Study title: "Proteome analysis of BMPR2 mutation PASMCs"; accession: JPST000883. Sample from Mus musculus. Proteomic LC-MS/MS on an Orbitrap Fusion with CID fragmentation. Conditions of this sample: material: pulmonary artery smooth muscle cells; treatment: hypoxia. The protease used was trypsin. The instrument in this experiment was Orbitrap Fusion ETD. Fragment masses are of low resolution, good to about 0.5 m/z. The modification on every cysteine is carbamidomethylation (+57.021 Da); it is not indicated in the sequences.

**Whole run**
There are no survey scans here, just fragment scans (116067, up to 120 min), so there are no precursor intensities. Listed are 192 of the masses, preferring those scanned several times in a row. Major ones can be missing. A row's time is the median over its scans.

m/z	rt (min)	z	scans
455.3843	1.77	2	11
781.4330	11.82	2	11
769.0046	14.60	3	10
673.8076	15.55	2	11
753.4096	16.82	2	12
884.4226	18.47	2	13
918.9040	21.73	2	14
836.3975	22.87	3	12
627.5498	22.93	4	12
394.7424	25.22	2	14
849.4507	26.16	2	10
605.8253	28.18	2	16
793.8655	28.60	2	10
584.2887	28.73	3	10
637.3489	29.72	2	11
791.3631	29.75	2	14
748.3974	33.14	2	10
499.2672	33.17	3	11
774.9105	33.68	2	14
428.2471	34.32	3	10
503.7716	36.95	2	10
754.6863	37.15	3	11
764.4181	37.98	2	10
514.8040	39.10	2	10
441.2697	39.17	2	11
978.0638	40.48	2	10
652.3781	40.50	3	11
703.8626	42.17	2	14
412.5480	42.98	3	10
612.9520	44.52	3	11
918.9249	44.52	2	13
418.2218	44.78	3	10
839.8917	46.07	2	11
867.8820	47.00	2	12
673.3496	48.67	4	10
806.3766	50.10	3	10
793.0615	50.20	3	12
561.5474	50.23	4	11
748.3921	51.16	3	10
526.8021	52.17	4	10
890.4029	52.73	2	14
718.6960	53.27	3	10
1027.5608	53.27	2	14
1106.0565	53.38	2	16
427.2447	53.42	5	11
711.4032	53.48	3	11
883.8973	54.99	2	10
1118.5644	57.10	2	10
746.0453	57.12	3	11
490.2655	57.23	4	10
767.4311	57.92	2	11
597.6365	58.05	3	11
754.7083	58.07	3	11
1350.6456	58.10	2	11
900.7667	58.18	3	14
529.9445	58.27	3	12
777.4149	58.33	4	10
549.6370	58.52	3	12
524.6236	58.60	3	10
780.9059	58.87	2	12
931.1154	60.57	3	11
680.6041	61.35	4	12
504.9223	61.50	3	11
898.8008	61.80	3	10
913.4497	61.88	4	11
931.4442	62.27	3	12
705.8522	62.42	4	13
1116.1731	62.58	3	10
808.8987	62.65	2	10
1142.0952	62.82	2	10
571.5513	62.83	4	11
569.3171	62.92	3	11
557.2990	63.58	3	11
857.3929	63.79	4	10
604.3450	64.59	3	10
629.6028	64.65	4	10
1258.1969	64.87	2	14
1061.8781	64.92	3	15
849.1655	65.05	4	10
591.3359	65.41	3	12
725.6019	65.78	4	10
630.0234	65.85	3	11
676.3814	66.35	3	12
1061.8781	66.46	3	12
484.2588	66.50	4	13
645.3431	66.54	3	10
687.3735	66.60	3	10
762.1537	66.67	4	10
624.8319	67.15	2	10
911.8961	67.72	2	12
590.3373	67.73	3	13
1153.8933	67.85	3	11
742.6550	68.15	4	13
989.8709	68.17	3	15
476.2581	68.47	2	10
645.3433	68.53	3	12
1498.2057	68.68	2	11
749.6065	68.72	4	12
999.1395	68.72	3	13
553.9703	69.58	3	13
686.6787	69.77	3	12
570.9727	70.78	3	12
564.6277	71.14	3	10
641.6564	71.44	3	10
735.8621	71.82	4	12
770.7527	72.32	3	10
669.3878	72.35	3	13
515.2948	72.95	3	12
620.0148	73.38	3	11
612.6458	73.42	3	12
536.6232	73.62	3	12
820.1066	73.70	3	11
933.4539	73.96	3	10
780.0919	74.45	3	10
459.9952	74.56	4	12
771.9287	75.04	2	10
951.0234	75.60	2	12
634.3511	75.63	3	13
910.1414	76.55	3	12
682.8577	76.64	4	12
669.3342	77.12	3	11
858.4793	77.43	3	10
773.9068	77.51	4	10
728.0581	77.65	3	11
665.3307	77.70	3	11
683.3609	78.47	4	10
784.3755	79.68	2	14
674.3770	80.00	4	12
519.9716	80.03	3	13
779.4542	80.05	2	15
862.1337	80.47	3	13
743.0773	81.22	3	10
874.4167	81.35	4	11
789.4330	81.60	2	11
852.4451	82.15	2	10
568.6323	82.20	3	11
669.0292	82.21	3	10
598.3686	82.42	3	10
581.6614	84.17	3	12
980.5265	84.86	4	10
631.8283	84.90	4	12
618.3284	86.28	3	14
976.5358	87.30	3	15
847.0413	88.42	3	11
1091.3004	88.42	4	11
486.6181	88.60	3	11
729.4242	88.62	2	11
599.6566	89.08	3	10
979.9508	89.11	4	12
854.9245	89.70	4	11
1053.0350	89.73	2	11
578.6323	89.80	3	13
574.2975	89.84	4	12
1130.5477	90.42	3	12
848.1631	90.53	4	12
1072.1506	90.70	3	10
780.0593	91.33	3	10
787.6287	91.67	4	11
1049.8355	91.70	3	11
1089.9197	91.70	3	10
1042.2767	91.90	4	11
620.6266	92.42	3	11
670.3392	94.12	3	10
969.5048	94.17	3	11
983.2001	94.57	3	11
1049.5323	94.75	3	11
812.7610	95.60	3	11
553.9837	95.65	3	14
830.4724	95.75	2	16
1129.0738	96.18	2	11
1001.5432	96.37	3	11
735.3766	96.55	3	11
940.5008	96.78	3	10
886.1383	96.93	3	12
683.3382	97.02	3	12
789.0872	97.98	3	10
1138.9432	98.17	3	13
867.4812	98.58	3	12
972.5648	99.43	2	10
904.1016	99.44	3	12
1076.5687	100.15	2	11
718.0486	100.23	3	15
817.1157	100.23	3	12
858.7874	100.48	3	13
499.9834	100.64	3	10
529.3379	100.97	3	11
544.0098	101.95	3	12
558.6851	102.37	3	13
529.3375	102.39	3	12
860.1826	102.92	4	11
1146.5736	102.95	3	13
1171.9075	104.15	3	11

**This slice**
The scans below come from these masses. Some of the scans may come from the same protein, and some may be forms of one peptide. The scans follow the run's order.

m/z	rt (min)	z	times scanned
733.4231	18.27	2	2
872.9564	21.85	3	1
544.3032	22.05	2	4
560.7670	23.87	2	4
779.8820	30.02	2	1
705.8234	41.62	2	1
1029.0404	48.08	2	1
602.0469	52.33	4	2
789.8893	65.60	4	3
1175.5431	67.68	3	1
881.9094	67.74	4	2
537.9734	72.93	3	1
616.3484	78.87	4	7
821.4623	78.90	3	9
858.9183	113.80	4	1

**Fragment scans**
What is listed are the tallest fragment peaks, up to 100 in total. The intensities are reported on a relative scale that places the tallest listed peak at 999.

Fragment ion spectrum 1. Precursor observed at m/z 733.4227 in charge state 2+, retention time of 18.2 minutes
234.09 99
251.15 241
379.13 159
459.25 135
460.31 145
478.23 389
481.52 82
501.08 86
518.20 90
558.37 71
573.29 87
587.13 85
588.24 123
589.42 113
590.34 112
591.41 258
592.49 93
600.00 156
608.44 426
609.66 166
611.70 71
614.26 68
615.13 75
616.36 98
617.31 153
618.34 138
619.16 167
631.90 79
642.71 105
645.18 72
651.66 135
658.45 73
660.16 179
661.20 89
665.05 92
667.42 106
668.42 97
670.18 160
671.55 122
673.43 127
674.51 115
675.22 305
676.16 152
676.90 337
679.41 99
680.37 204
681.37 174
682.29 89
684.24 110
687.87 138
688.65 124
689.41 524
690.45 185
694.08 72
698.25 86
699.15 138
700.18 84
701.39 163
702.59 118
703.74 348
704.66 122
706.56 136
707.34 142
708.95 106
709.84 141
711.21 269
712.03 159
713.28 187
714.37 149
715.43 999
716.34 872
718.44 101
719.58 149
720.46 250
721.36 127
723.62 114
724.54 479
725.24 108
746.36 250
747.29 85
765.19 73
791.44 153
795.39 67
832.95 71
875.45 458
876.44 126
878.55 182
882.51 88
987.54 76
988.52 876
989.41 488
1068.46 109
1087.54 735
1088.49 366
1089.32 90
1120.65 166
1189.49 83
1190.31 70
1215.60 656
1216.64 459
Annotation:
251.15: b2+
379.13: b3+
459.25: y4+
460.31: b4-H2O+
478.23: b4+
573.29: b5-H2O+
588.24: y5+
591.41: b5+
592.49: b5+ isotope
608.44: y11++
658.45: y6-NH3+
675.22: y6+
676.16: y6+ isotope
676.90: y12++
720.46: b6+
721.36: b6+ isotope
724.54: precursor-H2O++
746.36: y7+
747.29: y7+ isotope
791.44: b7+
875.45: y8+
876.44: y8+ isotope
878.55: b8+
988.52: y9+
989.41: y9+ isotope
1087.54: y10+
1088.49: y10+ isotope
1120.65: b10+
1215.60: y11+
1216.64: y11+ isotope
Plausible peptides:
* LHKVIEASEIQAK | 0.99
Source protein: Methanethiol oxidase (Selenbp1, P17563) (or a close relative)

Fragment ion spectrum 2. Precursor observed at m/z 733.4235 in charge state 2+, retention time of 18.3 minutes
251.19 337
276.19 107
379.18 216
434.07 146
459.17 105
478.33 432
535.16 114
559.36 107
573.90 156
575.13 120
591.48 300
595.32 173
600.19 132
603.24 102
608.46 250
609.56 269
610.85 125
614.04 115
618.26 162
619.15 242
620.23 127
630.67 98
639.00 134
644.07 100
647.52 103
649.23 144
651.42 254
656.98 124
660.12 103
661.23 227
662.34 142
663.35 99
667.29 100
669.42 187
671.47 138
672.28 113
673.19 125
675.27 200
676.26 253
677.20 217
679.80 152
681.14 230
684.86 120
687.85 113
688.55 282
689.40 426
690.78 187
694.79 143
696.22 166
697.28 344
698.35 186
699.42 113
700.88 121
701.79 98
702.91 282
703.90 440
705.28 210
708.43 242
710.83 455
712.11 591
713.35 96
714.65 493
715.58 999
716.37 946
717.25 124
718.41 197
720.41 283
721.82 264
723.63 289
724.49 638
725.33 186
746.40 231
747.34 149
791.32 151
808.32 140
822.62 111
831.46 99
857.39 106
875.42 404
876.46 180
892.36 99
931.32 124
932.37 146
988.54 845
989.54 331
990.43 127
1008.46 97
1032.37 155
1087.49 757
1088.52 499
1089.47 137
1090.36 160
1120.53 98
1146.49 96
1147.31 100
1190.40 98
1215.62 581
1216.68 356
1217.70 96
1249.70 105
The same precursor as scan 1 and at about the same time. Recurring here: that scan's y4+, y6+, y7+, y8+, y9+, y10+, y11+ and y11++.
Annotation:
251.19: b2+
379.18: b3+
459.17: y4+
478.33: b4+
591.48: b5+
608.46: y11++
675.27: y6+
720.41: b6+
724.49: precursor-H2O++
746.40: y7+
857.39: y8-H2O+
875.42: y8+
876.46: y8+ isotope
988.54: y9+
989.54: y9+ isotope
1087.49: y10+
1088.52: y10+ isotope
1215.62: y11+
1216.68: y11+ isotope
Plausible peptides:
* LHKVIEASEIQAK | 0.99
Source protein: Methanethiol oxidase (Selenbp1, P17563) (or a close relative)

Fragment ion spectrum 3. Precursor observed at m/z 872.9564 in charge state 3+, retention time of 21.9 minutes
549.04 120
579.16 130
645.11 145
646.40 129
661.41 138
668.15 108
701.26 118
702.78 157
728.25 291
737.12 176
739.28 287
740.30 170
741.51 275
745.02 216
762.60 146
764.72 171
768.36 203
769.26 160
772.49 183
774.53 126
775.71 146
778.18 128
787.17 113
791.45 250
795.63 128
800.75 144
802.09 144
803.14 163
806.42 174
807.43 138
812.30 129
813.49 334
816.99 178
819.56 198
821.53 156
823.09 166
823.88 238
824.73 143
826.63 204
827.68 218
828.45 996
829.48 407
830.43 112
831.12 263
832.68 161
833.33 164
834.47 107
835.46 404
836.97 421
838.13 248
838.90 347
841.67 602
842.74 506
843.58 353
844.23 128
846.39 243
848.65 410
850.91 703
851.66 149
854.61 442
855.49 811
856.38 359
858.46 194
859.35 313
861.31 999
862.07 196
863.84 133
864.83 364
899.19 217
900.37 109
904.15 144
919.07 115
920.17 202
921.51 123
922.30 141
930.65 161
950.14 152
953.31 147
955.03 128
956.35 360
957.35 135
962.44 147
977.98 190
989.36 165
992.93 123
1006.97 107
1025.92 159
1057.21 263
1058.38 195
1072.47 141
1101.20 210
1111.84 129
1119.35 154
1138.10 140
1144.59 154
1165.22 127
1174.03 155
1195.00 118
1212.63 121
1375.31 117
Annotation:
549.04: b6+
579.16: y4+
645.11: b8-H2O+
737.12: b16++
739.28: y5+
740.30: y5+ isotope
768.36: y13++
778.18: b9+
848.65: y14++
850.91: b19-H2O++
899.19: y6+
900.37: y6+ isotope
904.15: b11-H2O+
920.17: y16++
922.30: b11+
956.35: y7+
957.35: y7+ isotope
977.98: y17++
1057.21: y8+
1058.38: y8+ isotope
1375.31: y12+
Plausible peptides:
* GCGGGCGGDSGCCGSSSTGCCCFPR | 0.90
Source protein: Cysteine-rich C-terminal 1 (Crct1, Q6PAI5)

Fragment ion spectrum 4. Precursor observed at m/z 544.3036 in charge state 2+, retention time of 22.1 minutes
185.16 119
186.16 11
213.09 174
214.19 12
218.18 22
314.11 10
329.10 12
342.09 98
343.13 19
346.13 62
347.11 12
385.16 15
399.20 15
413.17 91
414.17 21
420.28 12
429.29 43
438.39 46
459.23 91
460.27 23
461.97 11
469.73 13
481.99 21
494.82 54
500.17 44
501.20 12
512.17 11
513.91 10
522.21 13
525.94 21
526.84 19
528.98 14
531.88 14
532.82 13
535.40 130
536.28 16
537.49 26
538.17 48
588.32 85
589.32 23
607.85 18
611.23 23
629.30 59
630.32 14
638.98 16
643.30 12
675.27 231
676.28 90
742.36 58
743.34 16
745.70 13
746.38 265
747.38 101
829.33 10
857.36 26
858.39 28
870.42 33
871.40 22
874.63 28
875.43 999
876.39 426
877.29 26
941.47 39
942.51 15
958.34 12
Relative to scan 1, this peptide measures about 378.24 Da lighter. The peaks in common include scan 1's y4+, y5+, y6+, y7+ and y8+. Moved by the same mass: that scan's b5+ to 213.09 (b2+ here), b6+ to 342.09 (b3+ here), b7+ to 413.17 (b4+ here), b8+ to 500.17 (b5+ here), b10+ to 742.36 (b7+ here).
Annotation:
185.16: a2+
213.09: b2+
218.18: y2+
342.09: b3+
346.13: y3+
413.17: b4+
414.17: b4+ isotope
438.39: y8++
459.23: y4+
460.27: y4+ isotope
494.82: y9++
500.17: b5+
501.20: b5+ isotope
535.40: precursor-H2O++
588.32: y5+
589.32: y5+ isotope
611.23: b6-H2O+
629.30: b6+
630.32: b6+ isotope
675.27: y6+
676.28: y6+ isotope
742.36: b7+
743.34: b7+ isotope
746.38: y7+
747.38: y7+ isotope
857.36: y8-H2O+
858.39: y8-NH3+
870.42: b8+
871.40: b8+ isotope
875.43: y8+
876.39: y8+ isotope
941.47: b9+
942.51: b9+ isotope
Plausible peptides:
* VIEASEIQAK | 0.99
Source protein: Methanethiol oxidase (Selenbp1, P17563) (or a close relative)

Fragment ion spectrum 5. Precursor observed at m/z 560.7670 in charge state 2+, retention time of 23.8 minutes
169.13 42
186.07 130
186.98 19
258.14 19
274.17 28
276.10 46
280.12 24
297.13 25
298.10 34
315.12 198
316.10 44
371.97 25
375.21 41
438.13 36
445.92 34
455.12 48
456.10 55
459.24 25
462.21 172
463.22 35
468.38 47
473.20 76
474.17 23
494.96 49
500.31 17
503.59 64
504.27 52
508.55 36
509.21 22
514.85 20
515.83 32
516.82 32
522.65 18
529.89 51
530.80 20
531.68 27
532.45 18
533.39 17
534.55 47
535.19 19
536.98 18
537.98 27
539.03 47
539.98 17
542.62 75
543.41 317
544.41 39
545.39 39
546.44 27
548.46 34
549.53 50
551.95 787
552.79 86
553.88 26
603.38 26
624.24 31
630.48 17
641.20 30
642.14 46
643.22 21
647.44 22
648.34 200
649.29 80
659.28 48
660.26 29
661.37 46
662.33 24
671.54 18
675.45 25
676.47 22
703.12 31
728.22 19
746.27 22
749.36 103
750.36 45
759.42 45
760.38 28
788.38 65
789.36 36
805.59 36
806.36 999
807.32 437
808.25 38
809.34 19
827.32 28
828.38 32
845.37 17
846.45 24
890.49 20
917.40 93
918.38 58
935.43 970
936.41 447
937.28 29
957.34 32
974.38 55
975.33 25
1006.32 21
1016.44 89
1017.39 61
Annotation:
169.13: b2-NH3+
186.07: b2+
276.10: y2+
297.13: b3-H2O+
298.10: b3-NH3+
315.12: b3+
375.21: y3+
455.12: b5-H2O+
462.21: y4+
463.22: y4+ isotope
473.20: b5+
474.17: b5+ isotope
551.95: precursor-H2O++
641.20: b6-H2O+
648.34: y5+
649.29: y5+ isotope
659.28: b6+
746.27: b7+
749.36: y6+
750.36: y6+ isotope
788.38: y7-H2O+
806.36: y7+
807.32: y7+ isotope
827.32: b8-H2O+
828.38: b8-NH3+
845.37: b8+
917.40: y8-H2O+
935.43: y8+
936.41: y8+ isotope
957.34: b9-NH3+
974.38: b9+
975.33: b9+ isotope
Plausible peptides:
* NAEGTWSVEK | 0.99
Source protein: Methanethiol oxidase (Selenbp1, P17563)

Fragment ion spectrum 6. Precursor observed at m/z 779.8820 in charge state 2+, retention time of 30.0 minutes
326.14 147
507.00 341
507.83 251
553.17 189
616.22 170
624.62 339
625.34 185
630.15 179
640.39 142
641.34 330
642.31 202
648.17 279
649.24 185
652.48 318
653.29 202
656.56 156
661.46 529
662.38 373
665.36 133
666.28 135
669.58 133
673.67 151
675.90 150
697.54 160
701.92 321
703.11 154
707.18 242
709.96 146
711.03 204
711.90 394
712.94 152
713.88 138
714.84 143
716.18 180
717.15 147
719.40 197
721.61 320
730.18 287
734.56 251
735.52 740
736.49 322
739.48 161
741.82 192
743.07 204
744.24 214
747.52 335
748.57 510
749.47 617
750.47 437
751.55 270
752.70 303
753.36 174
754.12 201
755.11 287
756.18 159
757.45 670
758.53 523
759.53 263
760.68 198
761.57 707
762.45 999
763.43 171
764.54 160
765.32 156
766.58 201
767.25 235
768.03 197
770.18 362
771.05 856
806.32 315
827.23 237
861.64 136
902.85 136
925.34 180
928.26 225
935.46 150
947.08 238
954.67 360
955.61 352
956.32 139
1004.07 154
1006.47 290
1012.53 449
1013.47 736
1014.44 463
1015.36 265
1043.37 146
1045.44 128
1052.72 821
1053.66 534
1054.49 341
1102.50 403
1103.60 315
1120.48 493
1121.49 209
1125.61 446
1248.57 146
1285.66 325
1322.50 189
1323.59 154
Against scan 5, the neutral mass is about 438.23 Da heavier. The peaks in common include scan 5's y5+, y6+, y7+ and y8+. Moved by the same mass: scan 5's b3+ to 753.36 (b6+ here).
Annotation:
553.17: b4+
648.17: y5+
749.47: y6+
753.36: b6+
771.05: precursor-H2O++
806.32: y7+
935.46: y8+
1006.47: y9+
1120.48: y10+
1121.49: y10+ isotope
1248.57: y11+
Plausible peptides:
* FYKNAEGTWSVEK | 0.99
Source protein: Methanethiol oxidase (Selenbp1, P17563)

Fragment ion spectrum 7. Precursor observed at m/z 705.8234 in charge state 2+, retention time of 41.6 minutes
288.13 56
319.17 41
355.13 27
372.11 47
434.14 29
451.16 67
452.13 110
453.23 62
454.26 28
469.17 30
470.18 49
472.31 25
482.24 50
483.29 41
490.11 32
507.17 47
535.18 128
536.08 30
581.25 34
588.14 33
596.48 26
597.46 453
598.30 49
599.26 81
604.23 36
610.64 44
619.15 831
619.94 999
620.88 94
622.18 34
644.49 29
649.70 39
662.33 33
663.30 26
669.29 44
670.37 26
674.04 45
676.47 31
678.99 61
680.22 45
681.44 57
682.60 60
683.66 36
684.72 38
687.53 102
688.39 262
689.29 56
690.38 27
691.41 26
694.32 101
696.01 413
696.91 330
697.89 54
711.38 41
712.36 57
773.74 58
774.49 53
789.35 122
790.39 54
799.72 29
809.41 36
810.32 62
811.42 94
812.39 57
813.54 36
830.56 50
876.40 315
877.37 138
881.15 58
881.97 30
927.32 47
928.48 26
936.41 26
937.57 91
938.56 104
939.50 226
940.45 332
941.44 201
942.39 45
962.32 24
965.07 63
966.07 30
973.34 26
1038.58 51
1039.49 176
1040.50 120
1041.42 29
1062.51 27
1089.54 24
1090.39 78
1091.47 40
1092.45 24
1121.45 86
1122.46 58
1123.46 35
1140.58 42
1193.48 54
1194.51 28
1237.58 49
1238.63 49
Annotation:
372.11: b4+
507.17: a5+
535.18: b5+
536.08: b5+ isotope
597.46: y11++
604.23: b6-H2O+
622.18: b6+
688.39: y6+
689.29: y6+ isotope
789.35: y7+
790.39: y7+ isotope
876.40: y8+
877.37: y8+ isotope
1039.49: y9+
1040.50: y9+ isotope
1062.51: b10+
1193.48: y11+
1194.51: y11+ isotope
Plausible peptides:
* CGPGYSTPLEAMK | 0.99
Source protein: Methanethiol oxidase (Selenbp1, P17563)

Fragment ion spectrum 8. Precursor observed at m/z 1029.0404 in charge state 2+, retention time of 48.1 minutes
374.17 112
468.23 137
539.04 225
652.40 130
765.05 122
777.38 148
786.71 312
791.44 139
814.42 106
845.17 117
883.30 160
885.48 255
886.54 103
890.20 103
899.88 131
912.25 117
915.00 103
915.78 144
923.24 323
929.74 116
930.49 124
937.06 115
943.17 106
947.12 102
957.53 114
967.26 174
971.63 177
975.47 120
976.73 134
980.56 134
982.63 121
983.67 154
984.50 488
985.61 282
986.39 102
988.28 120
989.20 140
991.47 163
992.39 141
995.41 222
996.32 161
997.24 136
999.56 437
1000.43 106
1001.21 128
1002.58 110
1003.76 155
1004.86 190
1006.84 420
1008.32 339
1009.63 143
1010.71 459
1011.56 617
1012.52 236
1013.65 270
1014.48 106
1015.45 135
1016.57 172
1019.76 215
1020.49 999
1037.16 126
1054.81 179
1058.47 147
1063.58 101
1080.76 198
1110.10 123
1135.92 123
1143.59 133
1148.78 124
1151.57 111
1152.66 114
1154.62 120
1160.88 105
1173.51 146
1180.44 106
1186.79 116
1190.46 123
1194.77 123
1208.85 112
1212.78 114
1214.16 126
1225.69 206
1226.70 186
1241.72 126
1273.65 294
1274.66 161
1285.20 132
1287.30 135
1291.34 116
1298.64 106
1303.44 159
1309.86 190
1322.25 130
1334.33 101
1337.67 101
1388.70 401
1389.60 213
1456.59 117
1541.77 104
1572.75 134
Annotation:
374.17: y3+
468.23: b4-NH3+
652.40: b6-NH3+
786.71: y14++
814.42: y7+
885.48: y8+
886.54: y8+ isotope
1013.65: y9+
1014.48: y9+ isotope
1020.49: precursor-H2O++
1154.62: b10-H2O+
1273.65: y11+
1274.66: y11+ isotope
1388.70: y12+
1389.60: y12+ isotope
1572.75: y14+
Plausible peptides:
* QIQDAIDMEKAQQALVQK | 0.90
Source protein: ATP synthase peripheral stalk subunit b, mitochondrial (Atp5pb, Q9CQQ7)

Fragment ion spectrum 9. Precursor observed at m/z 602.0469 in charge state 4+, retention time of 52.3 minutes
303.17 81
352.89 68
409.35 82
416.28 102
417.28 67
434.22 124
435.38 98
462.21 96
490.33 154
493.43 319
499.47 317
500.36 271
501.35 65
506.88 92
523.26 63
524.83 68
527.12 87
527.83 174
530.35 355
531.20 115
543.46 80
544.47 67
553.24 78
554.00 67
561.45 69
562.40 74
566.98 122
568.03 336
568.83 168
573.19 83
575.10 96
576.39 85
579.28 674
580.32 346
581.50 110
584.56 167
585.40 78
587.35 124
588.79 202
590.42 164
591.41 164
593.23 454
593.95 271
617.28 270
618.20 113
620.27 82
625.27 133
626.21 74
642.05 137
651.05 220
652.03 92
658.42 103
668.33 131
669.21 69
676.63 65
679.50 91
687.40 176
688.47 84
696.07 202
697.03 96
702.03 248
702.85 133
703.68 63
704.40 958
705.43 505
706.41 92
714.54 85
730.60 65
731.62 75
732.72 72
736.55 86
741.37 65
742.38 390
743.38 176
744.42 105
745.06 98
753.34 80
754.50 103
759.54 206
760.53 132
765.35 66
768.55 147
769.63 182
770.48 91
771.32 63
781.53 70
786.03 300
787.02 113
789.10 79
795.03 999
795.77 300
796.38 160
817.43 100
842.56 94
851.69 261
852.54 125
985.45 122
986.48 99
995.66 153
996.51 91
Annotation:
303.17: y2+
352.89: y6++
416.28: y3+
499.47: b9++
524.83: y9++
527.83: b10++
530.35: y4+
531.20: y4+ isotope
617.28: y5+
618.20: y5+ isotope
651.05: b12++
676.63: y12++
679.50: b13++
704.40: y6+
705.43: y6+ isotope
759.54: b14++
786.03: b15-H2O++
795.03: b15++
817.43: y7+
851.69: b16++
995.66: b19++ or y19-H2O++
Plausible peptides:
* FLHDPSATQGFVGCALSSNIQR | 0.99
Source protein: Methanethiol oxidase (Selenbp1, P17563) (or a close relative)

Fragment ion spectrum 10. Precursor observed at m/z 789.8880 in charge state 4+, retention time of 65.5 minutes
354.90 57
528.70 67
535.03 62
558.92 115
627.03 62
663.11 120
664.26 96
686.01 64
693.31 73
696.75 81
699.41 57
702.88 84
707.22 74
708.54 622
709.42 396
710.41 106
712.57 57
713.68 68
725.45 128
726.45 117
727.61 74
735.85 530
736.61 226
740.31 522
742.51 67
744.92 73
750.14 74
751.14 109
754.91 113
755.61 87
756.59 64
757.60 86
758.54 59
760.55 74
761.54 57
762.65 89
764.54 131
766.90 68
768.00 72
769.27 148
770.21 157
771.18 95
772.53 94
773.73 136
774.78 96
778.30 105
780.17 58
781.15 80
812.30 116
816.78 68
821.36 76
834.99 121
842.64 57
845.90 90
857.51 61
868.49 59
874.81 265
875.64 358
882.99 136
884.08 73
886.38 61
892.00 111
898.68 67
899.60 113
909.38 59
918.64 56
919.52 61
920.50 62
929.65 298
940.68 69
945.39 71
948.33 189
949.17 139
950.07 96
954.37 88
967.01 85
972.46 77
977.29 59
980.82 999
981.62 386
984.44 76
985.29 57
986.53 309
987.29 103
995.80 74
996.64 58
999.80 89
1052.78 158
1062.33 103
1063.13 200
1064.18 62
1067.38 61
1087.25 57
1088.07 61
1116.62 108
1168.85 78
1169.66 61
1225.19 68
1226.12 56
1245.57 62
Annotation:
696.75: b13++
708.54: y5+
725.45: b14++
812.30: y20+++
821.36: y6+
882.99: y14++
948.33: y24+++
980.82: b18++ or y25+++
984.44: y7+
985.29: y7+ isotope
999.80: y26+++
1062.33: b10+
1087.25: b20++
1225.19: b22++
Plausible peptides:
* CGPGYSTPLEAMKGPREEIVYLPCIYR | 0.98
Source protein: Methanethiol oxidase (Selenbp1, P17563)

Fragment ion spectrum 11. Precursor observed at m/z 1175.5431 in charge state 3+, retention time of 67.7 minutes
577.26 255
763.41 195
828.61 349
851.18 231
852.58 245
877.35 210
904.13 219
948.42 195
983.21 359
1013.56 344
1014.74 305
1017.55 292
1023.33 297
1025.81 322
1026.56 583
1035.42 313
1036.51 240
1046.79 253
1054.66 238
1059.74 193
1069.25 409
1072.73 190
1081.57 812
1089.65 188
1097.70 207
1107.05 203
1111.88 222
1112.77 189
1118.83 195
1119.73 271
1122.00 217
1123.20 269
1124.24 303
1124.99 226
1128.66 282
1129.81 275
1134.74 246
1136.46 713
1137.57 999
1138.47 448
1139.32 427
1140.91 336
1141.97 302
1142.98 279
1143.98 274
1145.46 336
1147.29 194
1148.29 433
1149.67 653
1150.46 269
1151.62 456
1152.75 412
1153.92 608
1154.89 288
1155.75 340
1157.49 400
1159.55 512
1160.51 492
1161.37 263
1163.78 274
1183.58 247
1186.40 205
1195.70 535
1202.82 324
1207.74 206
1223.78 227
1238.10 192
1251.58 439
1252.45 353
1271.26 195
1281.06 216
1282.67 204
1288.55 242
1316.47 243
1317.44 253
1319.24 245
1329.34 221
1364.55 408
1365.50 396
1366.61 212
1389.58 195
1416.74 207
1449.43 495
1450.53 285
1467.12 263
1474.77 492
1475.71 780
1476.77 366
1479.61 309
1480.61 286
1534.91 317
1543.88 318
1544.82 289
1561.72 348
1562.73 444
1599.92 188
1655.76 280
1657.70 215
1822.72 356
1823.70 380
Annotation:
577.26: y5+
763.41: y7+
852.58: y16++
877.35: y8+
948.42: y9+
1023.33: b17++ or y27+++
1025.81: y19++
1035.42: y10+
1036.51: y10+ isotope
1128.66: b19-H2O++
1136.46: y11+
1137.57: b19++
1159.55: b10+
1183.58: y21++
1251.58: y12+
1252.45: y12+ isotope
1319.24: y23++
1364.55: y13+
1365.50: y13+ isotope
1449.43: y25++
1474.77: b26++ or b12+
1479.61: y14+
1480.61: y14+ isotope
1561.72: b13+
1655.76: y29++
Plausible peptides:
* SQLEAVFLRDWESPYSHDLDTSANSVGNACR | 0.99
Source protein: 5'-3' exonuclease PLD3 (Pld3, O35405)

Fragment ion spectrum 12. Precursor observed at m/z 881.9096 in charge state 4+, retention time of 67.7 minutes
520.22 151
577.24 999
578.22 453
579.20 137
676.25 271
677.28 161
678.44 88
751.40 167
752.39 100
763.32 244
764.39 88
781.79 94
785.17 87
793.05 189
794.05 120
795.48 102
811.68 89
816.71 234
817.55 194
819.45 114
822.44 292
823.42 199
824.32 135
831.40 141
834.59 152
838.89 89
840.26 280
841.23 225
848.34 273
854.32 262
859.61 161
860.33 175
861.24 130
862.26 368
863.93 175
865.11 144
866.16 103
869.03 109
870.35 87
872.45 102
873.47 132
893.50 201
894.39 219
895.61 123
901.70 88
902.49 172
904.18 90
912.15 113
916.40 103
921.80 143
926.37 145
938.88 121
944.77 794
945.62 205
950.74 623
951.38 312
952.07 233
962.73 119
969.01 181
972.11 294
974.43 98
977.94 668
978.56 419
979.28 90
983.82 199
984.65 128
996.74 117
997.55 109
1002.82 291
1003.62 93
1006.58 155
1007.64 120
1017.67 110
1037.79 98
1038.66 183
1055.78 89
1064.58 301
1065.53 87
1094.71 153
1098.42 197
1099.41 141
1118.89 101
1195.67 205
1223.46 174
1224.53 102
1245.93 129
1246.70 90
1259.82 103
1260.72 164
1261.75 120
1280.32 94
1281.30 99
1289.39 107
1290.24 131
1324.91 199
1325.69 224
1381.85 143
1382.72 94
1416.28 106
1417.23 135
Annotation:
520.22: y4+
577.24: y5+
578.22: y5+ isotope
676.25: y6+
763.32: y7+
764.39: y7+ isotope
950.74: b25+++
1064.58: b29+++
1381.85: b24++
Plausible peptides:
* SQLEAVFLRDWESPYSHDLDTSANSVGNACR | 0.90
Source protein: 5'-3' exonuclease PLD3 (Pld3, O35405)

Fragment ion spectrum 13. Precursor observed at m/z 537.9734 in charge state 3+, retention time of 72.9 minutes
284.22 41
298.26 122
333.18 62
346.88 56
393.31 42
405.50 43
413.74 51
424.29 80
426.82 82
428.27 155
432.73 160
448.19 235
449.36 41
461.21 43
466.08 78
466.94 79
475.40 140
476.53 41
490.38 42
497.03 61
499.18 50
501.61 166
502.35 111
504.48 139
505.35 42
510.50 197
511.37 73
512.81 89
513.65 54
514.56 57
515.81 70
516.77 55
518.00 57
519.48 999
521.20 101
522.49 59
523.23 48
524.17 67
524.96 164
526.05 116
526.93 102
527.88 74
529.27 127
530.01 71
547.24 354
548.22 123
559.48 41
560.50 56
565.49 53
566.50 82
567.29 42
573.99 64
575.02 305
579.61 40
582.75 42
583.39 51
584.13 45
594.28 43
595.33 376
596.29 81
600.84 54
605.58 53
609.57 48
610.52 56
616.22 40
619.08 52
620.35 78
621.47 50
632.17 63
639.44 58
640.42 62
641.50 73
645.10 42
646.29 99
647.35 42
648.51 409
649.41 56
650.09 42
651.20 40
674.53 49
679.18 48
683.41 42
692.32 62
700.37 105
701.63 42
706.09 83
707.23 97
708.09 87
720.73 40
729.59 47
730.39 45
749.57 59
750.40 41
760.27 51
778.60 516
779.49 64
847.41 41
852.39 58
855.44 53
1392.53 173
Annotation:
333.18: y3+
426.82: b8++
448.19: y4+
449.36: y4+ isotope
504.48: y14+++
529.27: y10++ or y5-H2O+
547.24: y5+
548.22: y5+ isotope
640.42: b12++
646.29: y6+
647.35: y6+ isotope
650.09: y12++
707.23: y13++
760.27: y7+
852.39: b8+
Plausible peptides:
* TPDLKALLNVVDSAR | 0.99
Source protein: 5'-3' exonuclease PLD3 (Pld3, O35405)

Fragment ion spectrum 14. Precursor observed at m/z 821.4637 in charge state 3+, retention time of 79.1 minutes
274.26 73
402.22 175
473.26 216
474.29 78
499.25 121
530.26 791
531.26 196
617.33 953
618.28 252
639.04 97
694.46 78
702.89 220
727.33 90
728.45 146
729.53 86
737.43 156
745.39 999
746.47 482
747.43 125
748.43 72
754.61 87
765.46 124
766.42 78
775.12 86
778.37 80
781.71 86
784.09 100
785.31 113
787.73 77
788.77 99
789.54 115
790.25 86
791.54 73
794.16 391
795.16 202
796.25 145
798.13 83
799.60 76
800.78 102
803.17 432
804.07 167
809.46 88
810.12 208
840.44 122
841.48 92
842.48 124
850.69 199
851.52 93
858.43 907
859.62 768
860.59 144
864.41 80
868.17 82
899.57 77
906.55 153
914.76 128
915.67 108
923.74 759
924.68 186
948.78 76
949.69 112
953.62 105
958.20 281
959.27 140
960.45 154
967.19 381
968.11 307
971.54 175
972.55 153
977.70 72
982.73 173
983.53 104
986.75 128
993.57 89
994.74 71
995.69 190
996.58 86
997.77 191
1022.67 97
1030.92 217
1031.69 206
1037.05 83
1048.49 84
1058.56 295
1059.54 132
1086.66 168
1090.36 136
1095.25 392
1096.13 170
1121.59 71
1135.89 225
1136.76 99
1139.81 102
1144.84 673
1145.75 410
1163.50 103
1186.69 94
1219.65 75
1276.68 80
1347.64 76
Annotation:
274.26: y2+
402.22: y3+
473.26: y4+
474.29: y4+ isotope
499.25: b5+
530.26: y5+
531.26: y5+ isotope
617.33: y6+
618.28: y6+ isotope
639.04: b13++
702.89: b14++
727.33: y7-H2O+ or y21+++
737.43: b15-H2O++
745.39: y7+
794.16: b16-H2O++
803.17: b16++
840.44: y8-H2O+
858.43: y8+
864.41: b9+
923.74: b18++
958.20: b19-H2O++
967.19: b19++
971.54: y9+
977.70: b10+
982.73: y19++
995.69: b20++
1048.49: b11+
1058.56: y10+
1059.54: y10+ isotope
1090.36: y21++
1095.25: b22++
1139.81: y22++
1144.84: b23++
1186.69: y11+
1276.68: b13+
Plausible peptides:
* IAVSKPNGPLADLQSLLQSGAQVR | 0.99
Source protein: 5'-3' exonuclease PLD3 (Pld3, O35405)

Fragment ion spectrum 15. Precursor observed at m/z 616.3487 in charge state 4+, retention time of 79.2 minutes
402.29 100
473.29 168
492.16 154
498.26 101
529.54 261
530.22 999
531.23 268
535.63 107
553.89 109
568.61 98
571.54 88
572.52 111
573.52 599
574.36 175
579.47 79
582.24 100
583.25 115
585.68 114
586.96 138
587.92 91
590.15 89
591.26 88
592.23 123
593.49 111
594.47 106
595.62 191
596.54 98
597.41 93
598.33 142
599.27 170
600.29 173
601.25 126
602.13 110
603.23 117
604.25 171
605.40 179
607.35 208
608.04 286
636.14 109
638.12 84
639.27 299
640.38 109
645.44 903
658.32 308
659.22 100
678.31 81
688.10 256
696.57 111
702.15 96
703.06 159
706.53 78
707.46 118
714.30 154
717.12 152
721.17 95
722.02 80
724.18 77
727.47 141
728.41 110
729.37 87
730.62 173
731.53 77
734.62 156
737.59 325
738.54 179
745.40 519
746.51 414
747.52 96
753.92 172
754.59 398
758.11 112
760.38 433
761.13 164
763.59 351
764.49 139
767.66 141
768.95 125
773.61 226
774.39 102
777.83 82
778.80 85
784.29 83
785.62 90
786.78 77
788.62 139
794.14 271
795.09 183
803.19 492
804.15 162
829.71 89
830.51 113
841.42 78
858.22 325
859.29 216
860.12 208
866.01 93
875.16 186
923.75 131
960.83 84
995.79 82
The same neutral mass as scan 14, at another charge and at about the same time. The peaks in common include that scan's b14++, b16++, b18++, y3+, y4+, y5+, y7+ and y8+.
Annotation:
402.29: y3+
473.29: y4+
530.22: y5+
531.23: y5+ isotope
579.47: b6-NH3+
582.24: b12++
703.06: b14++
745.40: y7+
760.38: y22+++
803.19: b16++
841.42: y8-NH3+
858.22: y8+
859.29: y8+ isotope
923.75: b18++
Plausible peptides:
* IAVSKPNGPLADLQSLLQSGAQVR | 0.99
Source protein: 5'-3' exonuclease PLD3 (Pld3, O35405)

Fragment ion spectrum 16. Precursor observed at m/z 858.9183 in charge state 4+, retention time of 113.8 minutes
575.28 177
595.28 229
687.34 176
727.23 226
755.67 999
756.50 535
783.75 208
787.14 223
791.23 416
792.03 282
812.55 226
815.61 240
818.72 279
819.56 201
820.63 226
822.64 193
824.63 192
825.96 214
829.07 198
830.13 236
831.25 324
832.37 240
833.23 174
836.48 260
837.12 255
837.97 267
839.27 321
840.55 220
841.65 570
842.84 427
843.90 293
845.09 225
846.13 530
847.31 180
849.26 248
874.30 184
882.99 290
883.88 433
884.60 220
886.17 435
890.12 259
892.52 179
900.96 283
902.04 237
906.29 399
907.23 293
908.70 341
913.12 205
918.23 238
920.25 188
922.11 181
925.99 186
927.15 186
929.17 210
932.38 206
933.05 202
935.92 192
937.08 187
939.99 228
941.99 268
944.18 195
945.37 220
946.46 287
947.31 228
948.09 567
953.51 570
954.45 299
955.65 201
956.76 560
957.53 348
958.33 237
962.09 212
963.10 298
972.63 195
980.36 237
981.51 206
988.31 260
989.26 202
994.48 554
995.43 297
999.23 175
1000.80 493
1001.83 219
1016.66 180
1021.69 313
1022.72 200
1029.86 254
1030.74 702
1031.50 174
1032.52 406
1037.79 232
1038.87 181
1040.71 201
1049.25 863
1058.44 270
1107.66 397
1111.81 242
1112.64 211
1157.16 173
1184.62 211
Annotation:
791.23: y16++
841.65: y17++
906.29: y18++
956.76: y19++
980.36: b9+
1111.81: y21++
Plausible peptides:
* ASYIGTSNWSGSYFTETAGTSLLVTQNGHGGLR | 0.90
Source protein: 5'-3' exonuclease PLD3 (Pld3, O35405)

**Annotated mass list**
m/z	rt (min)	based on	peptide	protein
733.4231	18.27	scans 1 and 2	LHKVIEASEIQAK	Selenbp1 (or a close relative)
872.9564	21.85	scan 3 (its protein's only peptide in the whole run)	GCGGGCGGDSGCCGSSSTGCCCFPR	Crct1 (rests on one peptide)
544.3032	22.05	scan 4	VIEASEIQAK	Selenbp1 (or a close relative)
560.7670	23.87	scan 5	NAEGTWSVEK	Selenbp1
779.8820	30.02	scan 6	FYKNAEGTWSVEK	Selenbp1
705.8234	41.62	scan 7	CGPGYSTPLEAMK	Selenbp1
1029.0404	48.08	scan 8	QIQDAIDMEKAQQALVQK	Atp5pb
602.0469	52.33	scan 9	FLHDPSATQGFVGCALSSNIQR	Selenbp1 (or a close relative)
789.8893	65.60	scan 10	CGPGYSTPLEAMKGPREEIVYLPCIYR	Selenbp1
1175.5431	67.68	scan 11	SQLEAVFLRDWESPYSHDLDTSANSVGNACR	Pld3
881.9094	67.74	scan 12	SQLEAVFLRDWESPYSHDLDTSANSVGNACR	Pld3
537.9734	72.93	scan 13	TPDLKALLNVVDSAR	Pld3
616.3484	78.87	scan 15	IAVSKPNGPLADLQSLLQSGAQVR	Pld3
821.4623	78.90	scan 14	IAVSKPNGPLADLQSLLQSGAQVR	Pld3
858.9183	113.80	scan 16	ASYIGTSNWSGSYFTETAGTSLLVTQNGHGGLR	Pld3

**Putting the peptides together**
- Scans 1, 2, 4, 5, 6, 7, 9 and 10: 7 peptides of Methanethiol oxidase (Selenbp1, P17563). These scans cover residues 8-34, 118-130 and 255-289 of its 472 residues. 3 of the peptides could also come from a close relative.
- Scans 11, 12, 13, 14, 15 and 16: 4 peptides of 5'-3' exonuclease PLD3 (Pld3, O35405). These scans cover residues 163-186, 303-317 and 423-486 of its 488 residues.